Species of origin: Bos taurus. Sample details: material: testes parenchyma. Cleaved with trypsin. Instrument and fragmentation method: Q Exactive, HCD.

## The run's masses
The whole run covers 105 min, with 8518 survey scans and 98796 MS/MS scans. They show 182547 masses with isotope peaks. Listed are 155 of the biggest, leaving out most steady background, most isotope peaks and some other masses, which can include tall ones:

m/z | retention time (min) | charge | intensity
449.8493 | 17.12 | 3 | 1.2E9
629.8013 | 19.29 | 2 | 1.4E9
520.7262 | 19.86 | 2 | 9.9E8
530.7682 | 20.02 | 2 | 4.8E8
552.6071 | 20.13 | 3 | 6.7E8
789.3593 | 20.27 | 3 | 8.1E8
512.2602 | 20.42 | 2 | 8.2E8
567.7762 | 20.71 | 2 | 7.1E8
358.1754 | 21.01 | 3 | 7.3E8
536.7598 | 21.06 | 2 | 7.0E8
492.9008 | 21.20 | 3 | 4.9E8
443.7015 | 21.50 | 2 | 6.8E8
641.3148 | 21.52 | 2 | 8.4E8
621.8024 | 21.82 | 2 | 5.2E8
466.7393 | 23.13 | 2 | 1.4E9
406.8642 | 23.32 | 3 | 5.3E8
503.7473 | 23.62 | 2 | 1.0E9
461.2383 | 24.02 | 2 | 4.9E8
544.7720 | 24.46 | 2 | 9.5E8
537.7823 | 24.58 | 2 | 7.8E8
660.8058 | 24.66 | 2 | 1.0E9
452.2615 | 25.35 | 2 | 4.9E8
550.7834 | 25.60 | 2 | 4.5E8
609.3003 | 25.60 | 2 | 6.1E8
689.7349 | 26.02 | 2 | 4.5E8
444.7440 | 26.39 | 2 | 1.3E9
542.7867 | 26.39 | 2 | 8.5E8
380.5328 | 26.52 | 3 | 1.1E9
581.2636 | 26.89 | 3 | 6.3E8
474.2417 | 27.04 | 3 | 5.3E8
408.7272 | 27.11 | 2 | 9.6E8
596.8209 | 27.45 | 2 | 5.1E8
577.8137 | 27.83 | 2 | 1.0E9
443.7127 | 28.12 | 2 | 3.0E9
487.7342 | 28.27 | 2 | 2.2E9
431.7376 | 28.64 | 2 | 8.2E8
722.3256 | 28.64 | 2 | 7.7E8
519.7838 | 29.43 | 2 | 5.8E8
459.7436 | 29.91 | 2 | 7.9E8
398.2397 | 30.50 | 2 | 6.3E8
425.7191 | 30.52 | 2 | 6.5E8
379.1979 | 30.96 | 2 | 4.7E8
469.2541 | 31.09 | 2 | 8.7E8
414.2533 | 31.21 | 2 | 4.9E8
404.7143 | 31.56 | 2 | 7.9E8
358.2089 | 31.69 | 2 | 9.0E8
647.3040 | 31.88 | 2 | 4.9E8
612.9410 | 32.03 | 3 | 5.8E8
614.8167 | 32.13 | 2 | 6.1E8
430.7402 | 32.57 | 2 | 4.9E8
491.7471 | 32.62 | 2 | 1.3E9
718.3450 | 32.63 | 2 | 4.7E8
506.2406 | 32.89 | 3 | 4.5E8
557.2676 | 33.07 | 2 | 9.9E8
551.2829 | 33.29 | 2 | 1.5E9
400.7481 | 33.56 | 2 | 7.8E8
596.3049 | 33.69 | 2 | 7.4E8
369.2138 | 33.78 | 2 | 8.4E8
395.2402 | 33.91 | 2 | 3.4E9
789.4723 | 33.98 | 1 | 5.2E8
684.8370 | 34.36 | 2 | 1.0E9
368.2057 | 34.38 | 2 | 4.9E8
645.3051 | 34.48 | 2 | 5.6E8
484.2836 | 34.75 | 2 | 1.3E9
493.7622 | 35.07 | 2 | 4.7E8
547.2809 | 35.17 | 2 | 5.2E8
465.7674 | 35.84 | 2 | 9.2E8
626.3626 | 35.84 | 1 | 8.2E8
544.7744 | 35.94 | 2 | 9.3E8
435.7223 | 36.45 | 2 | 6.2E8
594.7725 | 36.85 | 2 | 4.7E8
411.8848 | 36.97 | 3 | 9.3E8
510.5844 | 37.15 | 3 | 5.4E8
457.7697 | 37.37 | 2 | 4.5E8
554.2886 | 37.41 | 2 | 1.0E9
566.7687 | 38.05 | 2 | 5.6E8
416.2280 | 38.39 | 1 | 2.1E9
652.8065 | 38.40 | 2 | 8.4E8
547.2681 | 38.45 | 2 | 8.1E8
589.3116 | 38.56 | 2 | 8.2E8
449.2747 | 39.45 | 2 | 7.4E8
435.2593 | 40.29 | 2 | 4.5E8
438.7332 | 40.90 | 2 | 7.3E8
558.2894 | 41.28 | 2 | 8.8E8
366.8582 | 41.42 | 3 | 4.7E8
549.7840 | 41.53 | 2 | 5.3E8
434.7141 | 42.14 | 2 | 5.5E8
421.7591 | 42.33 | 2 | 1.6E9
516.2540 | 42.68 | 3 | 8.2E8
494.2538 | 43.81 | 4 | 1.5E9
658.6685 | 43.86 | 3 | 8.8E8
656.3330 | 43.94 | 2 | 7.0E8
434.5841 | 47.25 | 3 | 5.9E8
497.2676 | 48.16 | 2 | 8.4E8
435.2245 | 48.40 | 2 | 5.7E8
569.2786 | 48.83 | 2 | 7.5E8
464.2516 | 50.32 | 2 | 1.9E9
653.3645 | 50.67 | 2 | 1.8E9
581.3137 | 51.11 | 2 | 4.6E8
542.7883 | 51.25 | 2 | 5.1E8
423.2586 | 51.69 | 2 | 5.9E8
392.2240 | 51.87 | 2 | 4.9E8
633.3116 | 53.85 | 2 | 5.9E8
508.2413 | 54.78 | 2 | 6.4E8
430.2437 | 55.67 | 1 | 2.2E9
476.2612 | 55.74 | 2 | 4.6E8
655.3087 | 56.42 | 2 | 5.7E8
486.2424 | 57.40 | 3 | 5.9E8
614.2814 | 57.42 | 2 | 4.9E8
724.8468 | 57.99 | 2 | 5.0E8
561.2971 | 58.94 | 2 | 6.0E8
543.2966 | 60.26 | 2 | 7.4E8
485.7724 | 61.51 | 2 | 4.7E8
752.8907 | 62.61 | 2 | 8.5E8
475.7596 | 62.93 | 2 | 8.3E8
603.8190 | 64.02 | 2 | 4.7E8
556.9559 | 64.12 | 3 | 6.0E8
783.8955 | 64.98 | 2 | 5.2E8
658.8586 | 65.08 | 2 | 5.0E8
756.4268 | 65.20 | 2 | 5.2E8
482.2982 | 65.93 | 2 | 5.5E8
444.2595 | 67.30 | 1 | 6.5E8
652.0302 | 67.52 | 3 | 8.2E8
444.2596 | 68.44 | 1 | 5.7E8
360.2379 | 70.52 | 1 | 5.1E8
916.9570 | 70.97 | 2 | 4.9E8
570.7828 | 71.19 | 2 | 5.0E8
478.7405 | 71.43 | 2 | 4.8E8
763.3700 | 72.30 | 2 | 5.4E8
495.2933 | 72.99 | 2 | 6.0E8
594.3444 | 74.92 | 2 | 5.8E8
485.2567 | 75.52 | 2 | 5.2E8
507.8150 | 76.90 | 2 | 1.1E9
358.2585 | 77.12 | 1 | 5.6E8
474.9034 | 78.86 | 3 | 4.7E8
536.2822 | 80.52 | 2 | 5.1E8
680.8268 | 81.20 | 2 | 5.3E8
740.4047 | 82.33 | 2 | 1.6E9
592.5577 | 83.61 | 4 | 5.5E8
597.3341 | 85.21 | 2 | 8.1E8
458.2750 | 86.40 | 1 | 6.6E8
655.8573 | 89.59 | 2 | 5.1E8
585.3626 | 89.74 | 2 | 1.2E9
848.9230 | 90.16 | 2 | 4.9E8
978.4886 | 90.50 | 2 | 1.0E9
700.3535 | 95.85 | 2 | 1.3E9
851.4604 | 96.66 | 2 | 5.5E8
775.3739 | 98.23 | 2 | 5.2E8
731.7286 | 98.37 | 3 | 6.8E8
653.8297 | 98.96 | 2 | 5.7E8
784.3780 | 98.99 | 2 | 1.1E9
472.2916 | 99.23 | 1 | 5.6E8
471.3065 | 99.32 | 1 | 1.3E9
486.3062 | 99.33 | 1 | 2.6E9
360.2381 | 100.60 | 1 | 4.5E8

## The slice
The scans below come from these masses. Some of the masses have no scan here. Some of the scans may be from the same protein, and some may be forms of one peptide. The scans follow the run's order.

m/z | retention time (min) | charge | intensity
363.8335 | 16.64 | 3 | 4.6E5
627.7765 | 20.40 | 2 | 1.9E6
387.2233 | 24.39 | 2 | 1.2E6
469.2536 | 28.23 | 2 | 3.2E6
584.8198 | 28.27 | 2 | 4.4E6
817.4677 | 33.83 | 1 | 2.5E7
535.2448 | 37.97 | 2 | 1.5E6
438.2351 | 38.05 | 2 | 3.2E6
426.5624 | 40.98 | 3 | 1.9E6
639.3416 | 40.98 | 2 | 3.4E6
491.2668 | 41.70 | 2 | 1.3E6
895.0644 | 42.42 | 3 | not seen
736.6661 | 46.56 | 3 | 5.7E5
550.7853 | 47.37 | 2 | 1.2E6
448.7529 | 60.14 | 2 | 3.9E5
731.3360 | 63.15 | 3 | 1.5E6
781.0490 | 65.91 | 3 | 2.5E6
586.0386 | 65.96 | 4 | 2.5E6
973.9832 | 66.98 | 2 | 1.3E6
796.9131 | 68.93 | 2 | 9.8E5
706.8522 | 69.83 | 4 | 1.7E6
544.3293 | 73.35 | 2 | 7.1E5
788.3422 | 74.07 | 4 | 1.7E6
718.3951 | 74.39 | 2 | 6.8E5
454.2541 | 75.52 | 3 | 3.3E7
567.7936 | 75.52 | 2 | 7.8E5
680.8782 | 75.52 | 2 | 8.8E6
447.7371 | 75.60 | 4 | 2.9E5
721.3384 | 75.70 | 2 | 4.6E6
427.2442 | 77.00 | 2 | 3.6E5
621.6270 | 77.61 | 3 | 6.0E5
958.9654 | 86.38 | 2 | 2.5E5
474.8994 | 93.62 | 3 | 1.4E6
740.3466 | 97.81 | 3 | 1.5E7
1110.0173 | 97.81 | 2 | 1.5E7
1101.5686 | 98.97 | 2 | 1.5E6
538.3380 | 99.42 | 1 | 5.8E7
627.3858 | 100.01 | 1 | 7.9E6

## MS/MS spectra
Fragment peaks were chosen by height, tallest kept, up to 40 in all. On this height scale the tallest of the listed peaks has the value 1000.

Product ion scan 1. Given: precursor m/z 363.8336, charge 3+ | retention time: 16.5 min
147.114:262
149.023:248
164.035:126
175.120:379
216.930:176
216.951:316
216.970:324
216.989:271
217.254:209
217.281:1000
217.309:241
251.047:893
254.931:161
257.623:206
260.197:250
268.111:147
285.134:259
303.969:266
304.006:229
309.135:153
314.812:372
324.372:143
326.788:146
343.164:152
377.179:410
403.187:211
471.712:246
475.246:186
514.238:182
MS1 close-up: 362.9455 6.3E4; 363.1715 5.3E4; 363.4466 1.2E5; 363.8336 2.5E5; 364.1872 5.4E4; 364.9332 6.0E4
Assignments:
ion	m/z
y1	175.120
y3	377.179
y4	514.238
y4++	257.623
y6++	403.187
y7++	471.712
y7+++	314.812
b2	285.134
Putative peptide: FHYQHSDR
Probability correct: 99%
Protein: Bis(5'-adenosyl)-triphosphatase ENPP4 (ENPP4, A2VDP5)

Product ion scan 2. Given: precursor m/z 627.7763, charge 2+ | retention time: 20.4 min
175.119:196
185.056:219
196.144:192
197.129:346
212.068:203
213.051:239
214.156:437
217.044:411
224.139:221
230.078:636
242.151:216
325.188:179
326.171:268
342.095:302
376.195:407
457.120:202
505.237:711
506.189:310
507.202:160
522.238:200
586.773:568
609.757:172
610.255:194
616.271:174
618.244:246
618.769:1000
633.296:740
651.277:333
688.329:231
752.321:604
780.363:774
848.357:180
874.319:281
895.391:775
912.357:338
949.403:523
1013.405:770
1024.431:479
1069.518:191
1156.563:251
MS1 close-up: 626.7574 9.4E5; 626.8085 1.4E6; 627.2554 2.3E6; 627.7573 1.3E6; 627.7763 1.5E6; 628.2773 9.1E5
Assignments:
ion	m/z
y1	175.119
y4	522.238
y5	651.277
y6	752.321
y7	912.357
y8	1013.405
y8++	507.202
b2	242.151
y6-CH4SO	688.329
y7-CH4SO	848.357
y8-CH4SO	949.403
b2-H2O	224.139
b3-H2O	325.188
b3-NH3	326.171
a2	214.156
precursor-H2O++	618.769
Putative peptide: QLTC(+57.02)TEEM(+15.99)AR
Probability correct: 99%
Protein: Na(+)/H(+) exchange regulatory cofactor NHE-RF (NHERF2, G3N1L5)
Likely also present: DNEDFQESNR (2+), giving b2 230.078, y3 376.195, y4 505.237, y5 633.296, y6 780.363, y7 895.391, y8 1024.431

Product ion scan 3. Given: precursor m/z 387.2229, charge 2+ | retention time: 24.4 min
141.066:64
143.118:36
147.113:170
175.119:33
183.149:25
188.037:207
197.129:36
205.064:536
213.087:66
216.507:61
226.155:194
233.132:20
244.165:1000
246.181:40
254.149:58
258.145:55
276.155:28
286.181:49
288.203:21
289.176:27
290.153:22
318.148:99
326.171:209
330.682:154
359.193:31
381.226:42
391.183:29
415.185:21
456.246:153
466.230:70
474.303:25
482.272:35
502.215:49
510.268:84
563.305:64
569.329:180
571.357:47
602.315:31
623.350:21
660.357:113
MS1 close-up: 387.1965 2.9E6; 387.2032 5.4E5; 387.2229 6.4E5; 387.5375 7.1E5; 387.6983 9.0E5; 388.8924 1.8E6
Assignments:
ion	m/z
y1	147.113
y2	246.181
y5	563.305
y6	660.357
y6++	330.682
a2	183.149
Putative peptide: LPSTEVK
Probability correct: 85%
Protein: Nuclear factor NF-kappa-B p100 subunit (NFKB2, A7MBB7)
Likely also present: GM(+15.99)LPDPK (2+), giving b2 205.064, y2 244.165, b3 318.148, y3 359.193, y4 456.246, y5 569.329

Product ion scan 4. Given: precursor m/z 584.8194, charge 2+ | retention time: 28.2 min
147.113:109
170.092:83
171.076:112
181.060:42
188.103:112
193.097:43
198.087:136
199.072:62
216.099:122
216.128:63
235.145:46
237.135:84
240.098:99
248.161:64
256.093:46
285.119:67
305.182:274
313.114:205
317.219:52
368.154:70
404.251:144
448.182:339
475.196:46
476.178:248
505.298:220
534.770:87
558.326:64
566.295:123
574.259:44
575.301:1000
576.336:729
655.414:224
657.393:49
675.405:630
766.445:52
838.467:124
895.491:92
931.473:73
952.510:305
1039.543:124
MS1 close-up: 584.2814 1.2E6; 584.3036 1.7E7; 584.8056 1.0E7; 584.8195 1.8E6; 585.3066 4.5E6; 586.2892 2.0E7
Assignments:
ion	m/z
y1	147.113
y3	317.219
y6	655.414
y7-NH3	766.445
b2-H2O	240.098
b3-H2O	368.154
Putative peptide: EQQQPLQVAK
Probability correct: 90%
Protein: Synaptopodin-2 (SYNPO2, A0AAA9SG98)
Likely also present: QSGGYVATVGTK (2+), giving b2 216.099, y2 248.161, y3 305.182, y4 404.251, y5 505.298, y6 576.336, y7 675.405, y8 838.467, y9 895.491, y10 952.510, y11 1039.543

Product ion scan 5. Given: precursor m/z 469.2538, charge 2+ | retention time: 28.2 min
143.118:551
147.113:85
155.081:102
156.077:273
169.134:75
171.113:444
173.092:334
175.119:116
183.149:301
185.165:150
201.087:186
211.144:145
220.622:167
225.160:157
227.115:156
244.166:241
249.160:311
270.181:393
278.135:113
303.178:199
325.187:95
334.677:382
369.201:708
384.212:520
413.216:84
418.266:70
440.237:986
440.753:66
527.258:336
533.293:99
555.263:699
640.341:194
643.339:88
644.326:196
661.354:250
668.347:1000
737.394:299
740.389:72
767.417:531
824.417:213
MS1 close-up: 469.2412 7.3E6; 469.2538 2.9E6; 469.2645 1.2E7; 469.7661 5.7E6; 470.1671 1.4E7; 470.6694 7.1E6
Assignments:
ion	m/z
y1	147.113
y4	418.266
y5	533.293
y6	661.354
y7	824.417
y6-H2O	643.339
y6-NH3	644.326
a2	249.160
Putative peptide: LYQDGTLK
Probability correct: 90%
Protein: Protein angel homolog 1 (ANGEL1, E1B8C9)

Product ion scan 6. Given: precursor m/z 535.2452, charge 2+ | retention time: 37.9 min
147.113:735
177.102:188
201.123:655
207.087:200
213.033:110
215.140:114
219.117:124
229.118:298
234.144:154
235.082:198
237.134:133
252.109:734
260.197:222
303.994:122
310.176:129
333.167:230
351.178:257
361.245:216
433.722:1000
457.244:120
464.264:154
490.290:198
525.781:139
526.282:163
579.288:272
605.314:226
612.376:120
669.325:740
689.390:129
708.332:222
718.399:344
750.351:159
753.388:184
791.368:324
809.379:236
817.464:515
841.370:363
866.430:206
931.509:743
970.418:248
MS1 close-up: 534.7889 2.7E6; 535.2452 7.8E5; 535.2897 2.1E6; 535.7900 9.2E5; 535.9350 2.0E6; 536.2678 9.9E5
Assignments:
ion	m/z
y1	147.113
y2	310.176
y3	457.244
y5	669.325
y7	841.370
y8	970.418
b2	229.118
a2	201.123
Putative peptide: VEGDPDFYK
Probability correct: 99%
Protein: Spondin-1 (SPON1, Q9GLX9)

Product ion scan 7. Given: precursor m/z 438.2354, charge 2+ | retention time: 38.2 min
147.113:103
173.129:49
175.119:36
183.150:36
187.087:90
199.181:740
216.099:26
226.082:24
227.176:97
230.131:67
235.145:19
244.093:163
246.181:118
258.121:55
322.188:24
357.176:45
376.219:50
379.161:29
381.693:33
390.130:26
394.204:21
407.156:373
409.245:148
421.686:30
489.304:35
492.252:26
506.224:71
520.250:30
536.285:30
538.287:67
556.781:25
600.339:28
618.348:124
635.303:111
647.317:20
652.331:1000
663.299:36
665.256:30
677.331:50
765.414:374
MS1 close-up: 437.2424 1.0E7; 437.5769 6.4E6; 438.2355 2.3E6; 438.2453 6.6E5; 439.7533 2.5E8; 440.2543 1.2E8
Assignments:
ion	m/z
y1	147.113
y3	376.219
y4	489.304
y5	618.348
b2	258.121
y5-H2O	600.339
y6-NH3++	394.204
a2	230.131
Putative peptide: AWEITQK
Probability correct: 90%
Protein: Glycogen phosphorylase, liver form (PYGL, Q0VCM4)

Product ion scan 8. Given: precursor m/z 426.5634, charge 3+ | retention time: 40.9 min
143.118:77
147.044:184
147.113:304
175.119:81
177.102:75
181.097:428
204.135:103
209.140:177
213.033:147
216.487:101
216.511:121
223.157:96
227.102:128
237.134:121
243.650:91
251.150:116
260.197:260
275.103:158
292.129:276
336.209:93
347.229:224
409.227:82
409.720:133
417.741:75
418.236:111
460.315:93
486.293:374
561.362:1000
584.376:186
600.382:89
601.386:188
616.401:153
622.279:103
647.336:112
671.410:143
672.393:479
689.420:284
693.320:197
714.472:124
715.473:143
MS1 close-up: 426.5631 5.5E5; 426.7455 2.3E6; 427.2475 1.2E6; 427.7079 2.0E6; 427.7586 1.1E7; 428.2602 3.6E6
Assignments:
ion	m/z
y1	147.113
y2	260.197
y4	486.293
y4++	243.650
b6	622.279
b7	693.320
Putative peptide: KADSYGAVPELK
Probability correct: 90%
Protein: Hydroxysteroid dehydrogenase-like protein 2 (HSDL2, A4FUZ6)

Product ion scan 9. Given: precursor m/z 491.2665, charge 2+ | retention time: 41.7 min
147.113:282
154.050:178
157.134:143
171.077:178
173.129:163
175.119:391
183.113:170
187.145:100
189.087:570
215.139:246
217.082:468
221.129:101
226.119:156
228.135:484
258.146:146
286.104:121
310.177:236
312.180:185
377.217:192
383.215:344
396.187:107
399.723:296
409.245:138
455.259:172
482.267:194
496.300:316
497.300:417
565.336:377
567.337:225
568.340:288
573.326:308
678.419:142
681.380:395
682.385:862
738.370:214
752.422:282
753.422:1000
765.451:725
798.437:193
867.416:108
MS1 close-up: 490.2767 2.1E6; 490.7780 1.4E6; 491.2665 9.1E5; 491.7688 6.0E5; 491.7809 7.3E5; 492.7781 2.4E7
Assignments:
ion	m/z
y1	147.113
y2	310.177
y3	409.245
y5	565.336
y6	678.419
y7	765.451
b2	217.082
b3-H2O	286.104
a2	189.087
precursor-H2O++	482.267
SLG internal	258.146
Putative peptide: SESLGVVYK
Probability correct: 99%
Protein: E3 ubiquitin-protein ligase RNF113A (RNF113A, Q67ER4)

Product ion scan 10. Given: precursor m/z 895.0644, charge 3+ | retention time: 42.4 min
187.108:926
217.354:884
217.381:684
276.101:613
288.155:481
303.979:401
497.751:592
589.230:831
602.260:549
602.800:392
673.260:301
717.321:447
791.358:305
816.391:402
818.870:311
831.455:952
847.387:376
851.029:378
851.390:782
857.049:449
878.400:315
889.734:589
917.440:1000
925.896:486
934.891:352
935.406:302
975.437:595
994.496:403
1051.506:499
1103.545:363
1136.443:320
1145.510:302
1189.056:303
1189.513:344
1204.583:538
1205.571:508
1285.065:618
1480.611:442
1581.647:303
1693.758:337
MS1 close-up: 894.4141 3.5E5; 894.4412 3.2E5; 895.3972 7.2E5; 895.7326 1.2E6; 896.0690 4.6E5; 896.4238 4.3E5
Assignments: nothing assigned
Putative peptide: no reliable match

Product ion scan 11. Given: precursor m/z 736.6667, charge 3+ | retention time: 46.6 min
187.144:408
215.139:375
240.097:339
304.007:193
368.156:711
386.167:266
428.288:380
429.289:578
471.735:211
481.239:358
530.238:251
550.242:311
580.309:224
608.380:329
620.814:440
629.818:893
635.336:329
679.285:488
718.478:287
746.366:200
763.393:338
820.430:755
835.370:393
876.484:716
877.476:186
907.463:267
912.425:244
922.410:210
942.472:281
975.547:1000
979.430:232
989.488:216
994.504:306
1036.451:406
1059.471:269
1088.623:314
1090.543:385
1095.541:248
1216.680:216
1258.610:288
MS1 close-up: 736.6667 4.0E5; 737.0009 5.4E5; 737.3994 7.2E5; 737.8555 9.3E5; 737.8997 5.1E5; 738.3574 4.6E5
Assignments:
ion	m/z
y4	550.242
y5	679.285
y7	835.370
y8	922.410
y9	979.430
y10	1036.451
b9	912.425
b10	1059.471
b10++	530.238
Putative peptide: TAIHTAAMDM(+15.99)LGGSGVESQC(+57.02)R
Probability correct: 80%
Other candidates: TAIHTAAM(+15.99)DMLGGSGVESQC(+57.02)R (prob. 10%)
The doubt is over which residue is modified.
Protein: Hydroxysteroid dehydrogenase-like protein 2 (HSDL2, A4FUZ6)
Likely also present: EQQIVIQSSGGLSK (2+), giving b3 386.167, y7 635.336, y8 763.393, y9 876.484, y10 975.547

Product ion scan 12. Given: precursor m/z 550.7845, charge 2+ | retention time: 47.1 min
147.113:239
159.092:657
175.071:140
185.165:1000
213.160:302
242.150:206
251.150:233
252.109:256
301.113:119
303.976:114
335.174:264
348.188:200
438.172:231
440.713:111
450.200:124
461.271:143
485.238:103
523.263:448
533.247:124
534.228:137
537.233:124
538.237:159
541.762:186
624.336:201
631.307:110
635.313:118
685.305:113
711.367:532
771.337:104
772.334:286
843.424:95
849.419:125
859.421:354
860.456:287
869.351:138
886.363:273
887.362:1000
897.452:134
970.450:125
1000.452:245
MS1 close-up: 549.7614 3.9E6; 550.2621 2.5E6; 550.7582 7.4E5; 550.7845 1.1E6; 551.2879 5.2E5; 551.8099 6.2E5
Assignments:
ion	m/z
y1	147.113
y5	631.307
y7	859.421
b2	242.150
y8-NH3	970.450
y8-H2O++	485.238
Putative peptide: IQEVFSSYK
Probability correct: 90%
Protein: Protein farnesyltransferase subunit beta (FNTB, P49355)

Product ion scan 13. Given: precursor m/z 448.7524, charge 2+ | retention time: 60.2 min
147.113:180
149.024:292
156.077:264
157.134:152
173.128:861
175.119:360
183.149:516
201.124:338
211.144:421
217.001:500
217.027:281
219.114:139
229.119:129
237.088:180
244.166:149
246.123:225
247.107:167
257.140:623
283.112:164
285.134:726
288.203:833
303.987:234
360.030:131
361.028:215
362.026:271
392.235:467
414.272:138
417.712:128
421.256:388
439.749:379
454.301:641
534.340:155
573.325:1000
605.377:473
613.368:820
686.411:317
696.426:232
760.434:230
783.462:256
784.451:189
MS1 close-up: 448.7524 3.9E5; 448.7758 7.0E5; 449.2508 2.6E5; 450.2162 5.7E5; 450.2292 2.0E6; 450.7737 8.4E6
Assignments:
ion	m/z
y1	175.119
y3	421.256
y4	534.340
y5	605.377
precursor-H2O++	439.749
Putative peptide: QYAIVFR
Probability correct: 90%
Protein: Nuclear factor NF-kappa-B p100 subunit (NFKB2, A7MBB7)

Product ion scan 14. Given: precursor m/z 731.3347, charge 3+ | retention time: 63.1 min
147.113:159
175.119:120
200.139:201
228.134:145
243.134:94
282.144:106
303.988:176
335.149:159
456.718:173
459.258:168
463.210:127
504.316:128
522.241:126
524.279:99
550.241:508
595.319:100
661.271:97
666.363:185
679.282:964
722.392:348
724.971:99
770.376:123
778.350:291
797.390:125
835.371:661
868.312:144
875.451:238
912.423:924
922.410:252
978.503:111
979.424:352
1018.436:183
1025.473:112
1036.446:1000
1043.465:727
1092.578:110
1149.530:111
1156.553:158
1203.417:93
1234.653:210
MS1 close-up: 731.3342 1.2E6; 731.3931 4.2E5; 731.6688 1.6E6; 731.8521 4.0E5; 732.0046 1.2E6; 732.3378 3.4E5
Assignments:
ion	m/z
y1	175.119
y2	335.149
y3	463.210
y4	550.241
y5	679.282
y6	778.350
y7	835.371
y8	922.410
y9	979.424
y10	1036.446
y11	1149.530
b5	524.279
b6	595.319
b8	797.390
b9	912.423
b9++	456.718
b10	1043.465
b10++	522.241
b11	1156.553
y5-H2O	661.271
y10-H2O	1018.436
LGG internal	228.134
Putative peptide: TAIHTAAMDMLGGSGVESQC(+57.02)R
Probability correct: 99%
Protein: Hydroxysteroid dehydrogenase-like protein 2 (HSDL2, A4FUZ6)

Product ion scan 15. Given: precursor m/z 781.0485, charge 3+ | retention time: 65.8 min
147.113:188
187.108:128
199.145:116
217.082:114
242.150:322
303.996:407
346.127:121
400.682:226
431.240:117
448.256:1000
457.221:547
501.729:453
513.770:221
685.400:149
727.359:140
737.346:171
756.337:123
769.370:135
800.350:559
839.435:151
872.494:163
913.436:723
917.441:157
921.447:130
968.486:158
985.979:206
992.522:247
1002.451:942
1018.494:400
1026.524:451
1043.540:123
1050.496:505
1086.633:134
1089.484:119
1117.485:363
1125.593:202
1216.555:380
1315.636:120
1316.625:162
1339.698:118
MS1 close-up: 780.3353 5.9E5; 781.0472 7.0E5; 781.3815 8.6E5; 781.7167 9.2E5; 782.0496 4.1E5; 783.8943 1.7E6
Assignments:
ion	m/z
y1	147.113
y3	431.240
y8	1002.451
y8++	501.729
y9	1117.485
y10	1216.555
y11	1315.636
b7	800.350
b7++	400.682
b8	913.436
b8++	457.221
b9	1026.524
b9++	513.770
b10	1125.593
b12	1339.698
b19-NH3++	1089.484
VV internal	199.145
TD internal	217.082
QL internal	242.150
ETD internal	346.127
Putative peptide: AREDEAQLLVVDPETDEHFK
Probability correct: 90%
Protein: Na(+)/H(+) exchange regulatory cofactor NHE-RF (NHERF2, G3N1L5)

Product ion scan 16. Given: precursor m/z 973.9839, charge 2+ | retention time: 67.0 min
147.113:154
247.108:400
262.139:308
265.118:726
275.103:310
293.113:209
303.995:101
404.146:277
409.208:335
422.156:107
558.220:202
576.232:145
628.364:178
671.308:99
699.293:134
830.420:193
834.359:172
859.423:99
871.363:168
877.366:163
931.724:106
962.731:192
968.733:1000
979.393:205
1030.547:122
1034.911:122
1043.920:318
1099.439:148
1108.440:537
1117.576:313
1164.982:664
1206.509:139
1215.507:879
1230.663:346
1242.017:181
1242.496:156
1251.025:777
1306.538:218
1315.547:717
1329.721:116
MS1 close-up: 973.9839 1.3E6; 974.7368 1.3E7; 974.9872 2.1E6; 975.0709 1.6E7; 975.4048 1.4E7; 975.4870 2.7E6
Assignments:
ion	m/z
y1	147.113
y2	262.139
y6	628.364
y8	830.420
y10	1030.547
y11	1117.576
y12	1230.663
y13	1329.721
b7-H2O	699.293
Putative peptide: EEGSSQVLSTVSDGPLVDK
Probability correct: 90%
Protein: Protein angel homolog 1 (ANGEL1, E1B8C9)

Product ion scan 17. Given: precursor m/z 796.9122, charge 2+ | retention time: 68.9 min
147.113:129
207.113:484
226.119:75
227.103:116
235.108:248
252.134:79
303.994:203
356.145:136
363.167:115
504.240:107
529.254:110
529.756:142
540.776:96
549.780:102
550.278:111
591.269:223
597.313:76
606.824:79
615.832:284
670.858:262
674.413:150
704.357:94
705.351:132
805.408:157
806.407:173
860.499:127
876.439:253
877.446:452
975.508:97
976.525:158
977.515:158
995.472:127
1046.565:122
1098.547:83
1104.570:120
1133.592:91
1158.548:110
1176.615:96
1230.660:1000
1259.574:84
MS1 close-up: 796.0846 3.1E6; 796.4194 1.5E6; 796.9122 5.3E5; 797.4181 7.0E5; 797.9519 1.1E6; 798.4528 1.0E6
Assignments:
ion	m/z
y1	147.113
y6	674.413
y10	1046.565
y12	1230.660
y12++	615.832
b2	235.108
b3	363.167
y12-H2O++	606.824
y13-H2O++	670.858
a2	207.113
QP internal	226.119
Putative peptide: SFQPSGESVTLELAK
Probability correct: 99%
Protein: RAB6-interacting golgin (GORAB, A5PKK7)

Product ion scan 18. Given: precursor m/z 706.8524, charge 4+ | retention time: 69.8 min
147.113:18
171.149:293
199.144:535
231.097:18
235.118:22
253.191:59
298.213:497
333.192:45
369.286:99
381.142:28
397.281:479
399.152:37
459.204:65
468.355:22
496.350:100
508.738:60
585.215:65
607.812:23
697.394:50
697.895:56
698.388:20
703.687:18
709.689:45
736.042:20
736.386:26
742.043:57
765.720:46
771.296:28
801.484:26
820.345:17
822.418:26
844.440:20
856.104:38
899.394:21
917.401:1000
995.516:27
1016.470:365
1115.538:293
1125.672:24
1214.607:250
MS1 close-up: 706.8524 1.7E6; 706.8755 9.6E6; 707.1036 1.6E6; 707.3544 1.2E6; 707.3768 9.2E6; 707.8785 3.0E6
Assignments:
ion	m/z
y1	147.113
y19+++	709.689
y20+++	742.043
y21+++	765.720
y23+++	822.418
y24+++	856.104
b4-H2O	399.152
a2	231.097
Putative peptide: EETGLAPHTSDSESGRLPEEIILSEK
Probability correct: 90%
Protein: Synaptopodin-2 (SYNPO2, A0AAA9SG98)
Likely also present: VVVVVPNEEDWK (2+), giving b2 199.144, b3 298.213, y2 333.192, b4 397.281, b5 496.350, y6 820.345, y7 917.401, y8 1016.470, y9 1115.538, y10 1214.607

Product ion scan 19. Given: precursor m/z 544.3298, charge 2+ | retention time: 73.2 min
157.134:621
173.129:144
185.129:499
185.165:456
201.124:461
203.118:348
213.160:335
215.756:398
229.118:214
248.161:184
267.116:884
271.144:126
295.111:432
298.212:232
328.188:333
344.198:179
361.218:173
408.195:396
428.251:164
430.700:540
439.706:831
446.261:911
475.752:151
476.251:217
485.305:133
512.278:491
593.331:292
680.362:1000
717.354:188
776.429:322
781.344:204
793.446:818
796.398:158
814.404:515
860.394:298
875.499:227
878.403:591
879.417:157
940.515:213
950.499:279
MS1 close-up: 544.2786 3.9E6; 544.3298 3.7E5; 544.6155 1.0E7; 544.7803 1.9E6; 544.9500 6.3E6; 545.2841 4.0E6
Assignments:
ion	m/z
y5	485.305
y8	776.429
y9	875.499
b2	213.160
a2	185.165
Putative peptide: VLVSGFPAGLK
Probability correct: 90%
Protein: Interferon induced protein 35 (IFI35, F6PSX0)
Likely also present: M(+15.99)FLSFPTTK (2+), giving y2 248.161, b2 295.111, b3 408.195, y4 446.261, y5 593.331, y6 680.362, y7 793.446, y8 940.515

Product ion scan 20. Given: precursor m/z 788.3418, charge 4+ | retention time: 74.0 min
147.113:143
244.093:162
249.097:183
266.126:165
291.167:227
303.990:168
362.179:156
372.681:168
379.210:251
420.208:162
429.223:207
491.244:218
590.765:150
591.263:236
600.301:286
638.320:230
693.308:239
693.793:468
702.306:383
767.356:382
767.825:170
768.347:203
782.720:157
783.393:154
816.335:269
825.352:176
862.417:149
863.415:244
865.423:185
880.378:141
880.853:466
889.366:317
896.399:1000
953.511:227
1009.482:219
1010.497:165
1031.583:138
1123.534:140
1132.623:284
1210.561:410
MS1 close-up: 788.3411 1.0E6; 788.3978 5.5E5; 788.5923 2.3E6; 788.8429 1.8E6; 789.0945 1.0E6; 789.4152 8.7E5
Assignments:
ion	m/z
y1	147.113
y3	291.167
y4	420.208
y5	491.244
y6	638.320
y7	767.356
y8	896.399
y9	1009.482
y10	1123.534
y11	1210.561
b2	266.126
b3	379.210
b13++	702.306
b14++	767.825
b16++	889.366
b2-NH3	249.097
b3-NH3	362.179
b10-H2O	1010.497
b13-H2O++	693.308
b13-NH3++	693.793
b15-NH3++	816.335
b16-H2O++	880.378
b16-NH3++	880.853
NE internal	244.093
Putative peptide: QHLPADHSAAMEDMNEYSNIEEFAEGSK
Probability correct: 99%
Protein: Heterogeneous nuclear ribonucleoprotein D-like (HNRNPDL, F1N2T0)

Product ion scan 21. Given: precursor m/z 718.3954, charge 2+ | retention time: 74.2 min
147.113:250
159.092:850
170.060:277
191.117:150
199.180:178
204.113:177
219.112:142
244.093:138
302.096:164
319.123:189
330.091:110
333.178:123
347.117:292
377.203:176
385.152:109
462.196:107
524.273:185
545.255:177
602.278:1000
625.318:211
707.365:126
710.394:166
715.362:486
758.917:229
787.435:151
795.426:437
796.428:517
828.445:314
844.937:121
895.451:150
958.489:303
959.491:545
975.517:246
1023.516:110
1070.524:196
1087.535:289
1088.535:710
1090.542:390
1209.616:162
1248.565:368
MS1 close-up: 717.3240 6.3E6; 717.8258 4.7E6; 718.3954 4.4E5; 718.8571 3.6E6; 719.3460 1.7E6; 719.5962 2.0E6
Assignments:
ion	m/z
y1	147.113
y8	895.451
y9	1023.516
y11	1209.616
a2	199.180
Putative peptide: LLSVQQDFTSGLK
Probability correct: 90%
Protein: Dysbindin (DTNBP1, Q2HJA5)
Likely also present: FAQDFLIGPDGEK (2+), giving b2 219.112, y3 333.178, b4 462.196, y5 545.255, y6 602.278, y7 715.362, y8 828.445, y9 975.517, y10 1090.542

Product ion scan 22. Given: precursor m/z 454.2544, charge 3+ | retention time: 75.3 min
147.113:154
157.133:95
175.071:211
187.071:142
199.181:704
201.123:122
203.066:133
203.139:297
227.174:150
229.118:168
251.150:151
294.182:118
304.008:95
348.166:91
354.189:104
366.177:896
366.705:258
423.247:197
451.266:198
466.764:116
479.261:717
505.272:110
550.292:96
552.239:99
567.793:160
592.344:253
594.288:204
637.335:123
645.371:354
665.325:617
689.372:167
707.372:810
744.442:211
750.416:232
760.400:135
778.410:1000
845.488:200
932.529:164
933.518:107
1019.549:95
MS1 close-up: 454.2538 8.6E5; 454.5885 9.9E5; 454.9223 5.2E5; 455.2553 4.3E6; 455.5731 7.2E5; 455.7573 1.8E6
Assignments:
ion	m/z
y1	147.113
y2	294.182
y5	645.371
y6	744.442
y7	845.488
y7++	423.247
y8	932.529
y8++	466.764
y9	1019.549
y10++	567.793
b2	227.174
a2	199.181
VTHL internal	451.266
Putative peptide: LLDSSTVTHLFK
Probability correct: 99%
Protein: Proteasome subunit alpha type-6 (PSMA6, Q2YDE4)

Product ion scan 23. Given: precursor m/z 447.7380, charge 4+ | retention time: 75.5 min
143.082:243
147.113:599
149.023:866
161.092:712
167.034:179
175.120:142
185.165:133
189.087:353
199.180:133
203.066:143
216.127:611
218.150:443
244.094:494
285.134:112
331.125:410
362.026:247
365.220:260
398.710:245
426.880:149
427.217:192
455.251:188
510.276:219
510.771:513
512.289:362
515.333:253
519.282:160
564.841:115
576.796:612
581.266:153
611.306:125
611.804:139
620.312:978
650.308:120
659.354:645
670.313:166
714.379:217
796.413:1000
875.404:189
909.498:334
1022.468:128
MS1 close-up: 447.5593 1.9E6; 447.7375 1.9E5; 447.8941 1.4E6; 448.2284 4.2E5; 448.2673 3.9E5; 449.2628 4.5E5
Assignments:
ion	m/z
y1	175.120
y11++	659.354
a2	185.165
Putative peptide: VLEEIDEHIGELVHR
Probability correct: 50%
Protein: Bis(5'-adenosyl)-triphosphatase ENPP4 (ENPP4, A2VDP5), if the peptide is right
Likely also present: TSDQIHFFFAK (3+), giving y1 147.113, b2 189.087, y2 218.150, y3 365.220, y4 512.289, y6 796.413, y7 909.498

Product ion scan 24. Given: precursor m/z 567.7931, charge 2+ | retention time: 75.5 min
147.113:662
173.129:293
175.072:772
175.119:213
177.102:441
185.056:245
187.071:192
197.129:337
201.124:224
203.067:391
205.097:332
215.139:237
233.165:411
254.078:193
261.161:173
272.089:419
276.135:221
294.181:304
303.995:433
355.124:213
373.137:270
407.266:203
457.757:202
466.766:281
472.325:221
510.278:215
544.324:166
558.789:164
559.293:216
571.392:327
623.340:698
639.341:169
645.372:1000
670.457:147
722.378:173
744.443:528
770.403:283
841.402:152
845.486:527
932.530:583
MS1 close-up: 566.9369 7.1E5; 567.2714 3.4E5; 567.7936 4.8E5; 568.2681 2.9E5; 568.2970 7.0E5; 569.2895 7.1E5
Compared with scan 22, this peptide measures about 226.17 Da lighter. The two peak together, so the shorter may have broken off the longer in the ion source. Recurring here: scan 22's y1, y2, y5, y6, y7, y8 and y8++.
Assignments:
ion	m/z
y1	147.113
y2	294.181
y3	407.266
y4	544.324
y5	645.372
y6	744.443
y7	845.486
y8	932.530
y8++	466.766
y9++	510.278
b2	203.067
b8	841.402
y8-H2O++	457.757
b2-H2O	185.056
b3-H2O	272.089
b4-H2O	373.137
a2	175.072
precursor-H2O++	558.789
TV-CO internal	173.129
TV internal	201.124
LF-CO internal	233.165
LF internal	261.161
precursor-H2O++ isotope	559.293
Putative peptide: DSSTVTHLFK
Probability correct: 99%
Protein: Proteasome subunit alpha type-6 (PSMA6, Q2YDE4)

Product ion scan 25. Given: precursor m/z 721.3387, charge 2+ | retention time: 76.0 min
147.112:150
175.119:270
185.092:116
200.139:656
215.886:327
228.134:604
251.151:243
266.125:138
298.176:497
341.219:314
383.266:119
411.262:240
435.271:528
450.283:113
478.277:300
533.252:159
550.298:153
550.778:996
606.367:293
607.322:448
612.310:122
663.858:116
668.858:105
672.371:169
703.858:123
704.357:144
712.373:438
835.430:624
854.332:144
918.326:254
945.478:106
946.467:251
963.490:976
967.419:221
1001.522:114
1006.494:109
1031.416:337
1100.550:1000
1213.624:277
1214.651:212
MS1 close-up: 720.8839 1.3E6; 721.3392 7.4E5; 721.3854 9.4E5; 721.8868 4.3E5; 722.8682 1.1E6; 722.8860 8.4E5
Assignments:
ion	m/z
y1	147.112
y7	918.326
y8	1031.416
b2	185.092
b3	298.176
b4	411.262
y7-CH4SO	854.332
y8-CH4SO	967.419
a4	383.266
Putative peptide: SPLIIFSDC(+57.02)DM(+15.99)K
Probability correct: 90%
Protein: 4-trimethylaminobutyraldehyde dehydrogenase (ALDH9A1, Q2KJH9)
Likely also present: NLLHQDAVDLFR (2+), giving y1 175.119, b2 228.134, b3 341.219, y3 435.271, b4 478.277, y4 550.298, y7 835.430, y8 963.490, b9 1006.494, y9 1100.550, y10 1213.624

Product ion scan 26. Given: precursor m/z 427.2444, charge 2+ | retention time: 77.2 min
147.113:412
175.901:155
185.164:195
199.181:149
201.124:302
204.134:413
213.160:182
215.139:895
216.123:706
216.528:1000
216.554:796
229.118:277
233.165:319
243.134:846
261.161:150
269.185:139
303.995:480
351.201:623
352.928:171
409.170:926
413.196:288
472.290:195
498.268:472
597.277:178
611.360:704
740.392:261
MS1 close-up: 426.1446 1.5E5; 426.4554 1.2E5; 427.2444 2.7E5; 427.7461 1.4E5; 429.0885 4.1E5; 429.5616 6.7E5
Assignments:
ion	m/z
y1	147.113
y2	204.134
y3	351.201
y4	498.268
y5	611.360
y6	740.392
b2	243.134
a2	215.139
IF-CO internal	233.165
IF internal	261.161
Putative peptide: LEIFFGK
Probability correct: 99%
Protein: Interferon induced protein 35 (IFI35, F6PSX0)

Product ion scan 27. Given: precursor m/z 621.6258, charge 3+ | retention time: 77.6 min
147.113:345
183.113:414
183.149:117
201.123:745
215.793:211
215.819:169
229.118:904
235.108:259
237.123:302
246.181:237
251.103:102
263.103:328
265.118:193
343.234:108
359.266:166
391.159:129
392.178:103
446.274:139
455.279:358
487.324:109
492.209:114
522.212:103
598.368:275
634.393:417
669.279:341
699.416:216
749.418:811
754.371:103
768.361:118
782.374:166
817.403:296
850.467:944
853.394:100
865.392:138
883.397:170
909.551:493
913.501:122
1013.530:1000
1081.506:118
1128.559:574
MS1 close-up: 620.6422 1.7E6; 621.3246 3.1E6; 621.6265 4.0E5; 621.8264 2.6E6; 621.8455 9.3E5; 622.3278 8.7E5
Assignments:
ion	m/z
y1	147.113
y2	246.181
y3	343.234
y7	817.403
y9	1081.506
y14++	853.394
b4	522.212
b5	669.279
b6	782.374
b7-H2O	865.392
a6	754.371
Putative peptide: R(+0.98)GFC(+57.02)FITYTDEEPVK
Probability correct: 40%
Protein: Heterogeneous nuclear ribonucleoprotein D-like (HNRNPDL, F1N2T0), if the peptide is right

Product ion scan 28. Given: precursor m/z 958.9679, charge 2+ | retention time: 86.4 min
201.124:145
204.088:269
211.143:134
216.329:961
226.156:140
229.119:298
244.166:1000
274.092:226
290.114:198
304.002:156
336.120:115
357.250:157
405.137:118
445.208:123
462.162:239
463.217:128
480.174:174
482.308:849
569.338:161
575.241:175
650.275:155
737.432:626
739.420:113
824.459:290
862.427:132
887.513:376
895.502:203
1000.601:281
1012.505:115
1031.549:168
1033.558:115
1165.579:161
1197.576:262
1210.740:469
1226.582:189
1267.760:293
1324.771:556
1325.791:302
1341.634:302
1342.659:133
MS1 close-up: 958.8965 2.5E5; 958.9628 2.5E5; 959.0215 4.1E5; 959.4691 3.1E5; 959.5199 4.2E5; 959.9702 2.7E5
Assignments:
ion	m/z
y4	482.308
y5	569.338
y7	737.432
y8	824.459
y9	895.502
y12	1226.582
y13	1341.634
b2	229.119
b4	463.217
b4-H2O	445.208
a2	201.124
Putative peptide: DLFSLDSEDASPASPPLR
Probability correct: 99%
Protein: PAXIP1-associated glutamate-rich protein 1 (PAGR1, Q1LZ80)
Likely also present: GSYGDLGGPIITTQVTIPK (2+), giving y2 244.166, y3 357.250, b5 480.174, b7 650.275, y8 887.513, y9 1000.601, y11 1210.740, y12 1267.760

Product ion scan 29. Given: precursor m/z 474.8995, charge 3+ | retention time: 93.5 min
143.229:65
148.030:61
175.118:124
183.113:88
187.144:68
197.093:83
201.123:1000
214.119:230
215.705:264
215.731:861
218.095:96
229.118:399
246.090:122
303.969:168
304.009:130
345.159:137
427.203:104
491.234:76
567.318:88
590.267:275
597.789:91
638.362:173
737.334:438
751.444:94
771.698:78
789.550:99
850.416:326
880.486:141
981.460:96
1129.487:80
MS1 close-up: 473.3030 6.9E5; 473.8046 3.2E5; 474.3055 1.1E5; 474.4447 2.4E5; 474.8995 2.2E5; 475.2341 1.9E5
Assignments:
ion	m/z
y1	175.118
y3	427.203
y4	590.267
y5	737.334
y6	850.416
y7	981.460
y7++	491.234
y9++	597.789
b2	229.118
a2	201.123
VN internal	214.119
NM-CO internal	218.095
NM internal	246.090
VNM internal	345.159
Putative peptide: DLVNMLFYHDR
Probability correct: 99%
Protein: Glycogen phosphorylase, liver form (PYGL, Q0VCM4)

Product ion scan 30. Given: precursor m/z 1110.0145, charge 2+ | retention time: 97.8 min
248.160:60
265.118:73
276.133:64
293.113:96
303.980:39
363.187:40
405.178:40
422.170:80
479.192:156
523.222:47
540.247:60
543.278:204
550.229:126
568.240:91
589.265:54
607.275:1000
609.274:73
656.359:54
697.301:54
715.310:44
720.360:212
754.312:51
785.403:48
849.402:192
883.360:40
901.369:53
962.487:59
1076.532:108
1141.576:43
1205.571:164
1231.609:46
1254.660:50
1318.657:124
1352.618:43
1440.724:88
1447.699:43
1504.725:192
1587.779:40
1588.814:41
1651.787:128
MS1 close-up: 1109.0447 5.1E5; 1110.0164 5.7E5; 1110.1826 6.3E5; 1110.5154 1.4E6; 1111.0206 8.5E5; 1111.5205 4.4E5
Assignments:
ion	m/z
y2	248.160
y3	363.187
y5	607.275
y6	720.360
y7	849.402
y8	962.487
y9	1076.532
y10	1205.571
y11	1318.657
y12	1447.699
y13	1504.725
y14	1651.787
b2	293.113
b5	568.240
b6	715.310
b8	901.369
y5-CH4SO	543.278
y5-H2O	589.265
y6-CH4SO	656.359
y7-CH4SO	785.403
y10-CH4SO	1141.576
y11-CH4SO	1254.660
y13-CH4SO	1440.724
b3-H2O	422.170
b4-H2O	479.192
b5-H2O	550.229
b6-H2O	697.301
b7-H2O	754.312
b8-H2O	883.360
b12-H2O	1352.618
a2	265.118
a5	540.247
FGA internal	276.133
AFGE internal	405.178
Putative peptide: EYFGAFGEIENIELPM(+15.99)DTK
Probability correct: 99%
Protein: Heterogeneous nuclear ribonucleoprotein D-like (HNRNPDL, F1N2T0)

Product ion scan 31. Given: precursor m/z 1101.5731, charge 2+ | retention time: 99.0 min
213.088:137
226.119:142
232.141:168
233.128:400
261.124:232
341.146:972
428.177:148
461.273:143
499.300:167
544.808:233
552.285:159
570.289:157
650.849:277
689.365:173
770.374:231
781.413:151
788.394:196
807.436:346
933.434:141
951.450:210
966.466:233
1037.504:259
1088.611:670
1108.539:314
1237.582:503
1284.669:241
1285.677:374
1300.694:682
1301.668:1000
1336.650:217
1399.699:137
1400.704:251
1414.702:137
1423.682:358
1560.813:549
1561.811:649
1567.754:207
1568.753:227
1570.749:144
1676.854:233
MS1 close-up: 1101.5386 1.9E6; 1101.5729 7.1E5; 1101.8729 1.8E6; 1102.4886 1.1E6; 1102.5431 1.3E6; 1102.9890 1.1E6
Assignments:
ion	m/z
y4	499.300
y11	1284.669
y12	1399.699
b6	689.365
y11 isotope	1285.677
y12 isotope	1400.704
Putative peptide: ANNLLYIDPDAFQNLPNLR isolated at M+1
Probability correct: 60%
Protein: Follicle-stimulating hormone receptor (FSHR, P35376), if the peptide is right

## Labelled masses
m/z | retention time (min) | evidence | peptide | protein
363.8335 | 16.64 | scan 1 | FHYQHSDR | ENPP4
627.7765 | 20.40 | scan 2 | QLTC(+57.02)TEEM(+15.99)AR | NHERF2
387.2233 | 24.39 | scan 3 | LPSTEVK | NFKB2
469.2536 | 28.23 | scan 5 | LYQDGTLK | ANGEL1
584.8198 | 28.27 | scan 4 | EQQQPLQVAK | SYNPO2
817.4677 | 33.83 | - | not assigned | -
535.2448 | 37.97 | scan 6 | VEGDPDFYK | SPON1
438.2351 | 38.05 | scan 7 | AWEITQK | PYGL
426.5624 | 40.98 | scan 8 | KADSYGAVPELK | HSDL2
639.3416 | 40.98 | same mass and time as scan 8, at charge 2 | KADSYGAVPELK | HSDL2
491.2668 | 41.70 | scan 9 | SESLGVVYK | RNF113A
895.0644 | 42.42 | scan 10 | not assigned | -
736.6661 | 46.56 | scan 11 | TAIHTAAMDM(+15.99)LGGSGVESQC(+57.02)R (site uncertain) | HSDL2
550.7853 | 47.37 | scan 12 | IQEVFSSYK | FNTB
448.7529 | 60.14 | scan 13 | QYAIVFR | NFKB2
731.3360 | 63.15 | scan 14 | TAIHTAAMDMLGGSGVESQC(+57.02)R | HSDL2
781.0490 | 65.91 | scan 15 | AREDEAQLLVVDPETDEHFK | NHERF2
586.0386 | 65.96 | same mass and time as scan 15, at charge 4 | AREDEAQLLVVDPETDEHFK | NHERF2
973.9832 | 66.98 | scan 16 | EEGSSQVLSTVSDGPLVDK | ANGEL1
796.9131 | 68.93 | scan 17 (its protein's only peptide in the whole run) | SFQPSGESVTLELAK | GORAB (rests on one peptide)
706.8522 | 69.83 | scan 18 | EETGLAPHTSDSESGRLPEEIILSEK | SYNPO2
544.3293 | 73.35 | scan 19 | VLVSGFPAGLK | IFI35
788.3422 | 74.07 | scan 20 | QHLPADHSAAMEDMNEYSNIEEFAEGSK | HNRNPDL
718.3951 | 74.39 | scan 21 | LLSVQQDFTSGLK | DTNBP1
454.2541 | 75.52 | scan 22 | LLDSSTVTHLFK | PSMA6
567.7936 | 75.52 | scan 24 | DSSTVTHLFK | PSMA6
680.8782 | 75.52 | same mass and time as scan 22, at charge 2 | LLDSSTVTHLFK | PSMA6
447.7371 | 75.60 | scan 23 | VLEEIDEHIGELVHR (uncertain) | ENPP4, if the peptide is right
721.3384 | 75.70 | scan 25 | SPLIIFSDC(+57.02)DM(+15.99)K | ALDH9A1
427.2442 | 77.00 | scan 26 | LEIFFGK | IFI35
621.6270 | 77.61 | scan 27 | R(+0.98)GFC(+57.02)FITYTDEEPVK (only a guess) | HNRNPDL, if the peptide is right
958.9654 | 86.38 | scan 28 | DLFSLDSEDASPASPPLR | PAGR1
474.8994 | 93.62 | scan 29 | DLVNMLFYHDR | PYGL
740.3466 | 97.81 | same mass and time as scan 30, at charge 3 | EYFGAFGEIENIELPM(+15.99)DTK | HNRNPDL
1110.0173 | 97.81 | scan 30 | EYFGAFGEIENIELPM(+15.99)DTK | HNRNPDL
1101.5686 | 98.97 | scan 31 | ANNLLYIDPDAFQNLPNLR isolated at M+1 (uncertain) | FSHR, if the peptide is right
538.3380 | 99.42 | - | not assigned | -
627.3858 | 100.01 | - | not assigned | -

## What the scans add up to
- Scans 2 and 15: 2 peptides of Na(+)/H(+) exchange regulatory cofactor NHE-RF (NHERF2, G3N1L5). These scans cover residues 100-109 and 218-237 of its 337 residues.
- Scans 3 and 13: 2 peptides of Nuclear factor NF-kappa-B p100 subunit (NFKB2, A7MBB7). These scans cover residues 284-290 and 857-863 of its 900 residues.
- Scans 4 and 18: 2 peptides of Synaptopodin-2 (SYNPO2, A0AAA9SG98). These scans cover residues 26-35 and 158-183 of its 1260 residues.
- Scans 5 and 16: 2 peptides of Protein angel homolog 1 (ANGEL1, E1B8C9). These scans cover residues 66-84 and 618-625 of its 667 residues.
- Scans 7 and 29: 2 peptides of Glycogen phosphorylase, liver form (PYGL, Q0VCM4). These scans cover residues 365-371 and 761-771 of its 851 residues.
- Scans 8, 11 and 14: 2 peptides of Hydroxysteroid dehydrogenase-like protein 2 (HSDL2, A4FUZ6). These scans cover residues 199-219 and 284-295 of its 418 residues.
- Scans 19 and 26: 2 peptides of Interferon induced protein 35 (IFI35, F6PSX0). These scans cover residues 149-159 and 169-175 of its 300 residues.
- Scans 20 and 30: 2 peptides of Heterogeneous nuclear ribonucleoprotein D-like (HNRNPDL, F1N2T0). These scans cover residues 110-137 and 251-269 of its 420 residues. Scan 27 may belong here too.
- Scans 22 and 24: 2 peptides of Proteasome subunit alpha type-6 (PSMA6, Q2YDE4). These scans cover residues 60-71 of its 246 residues.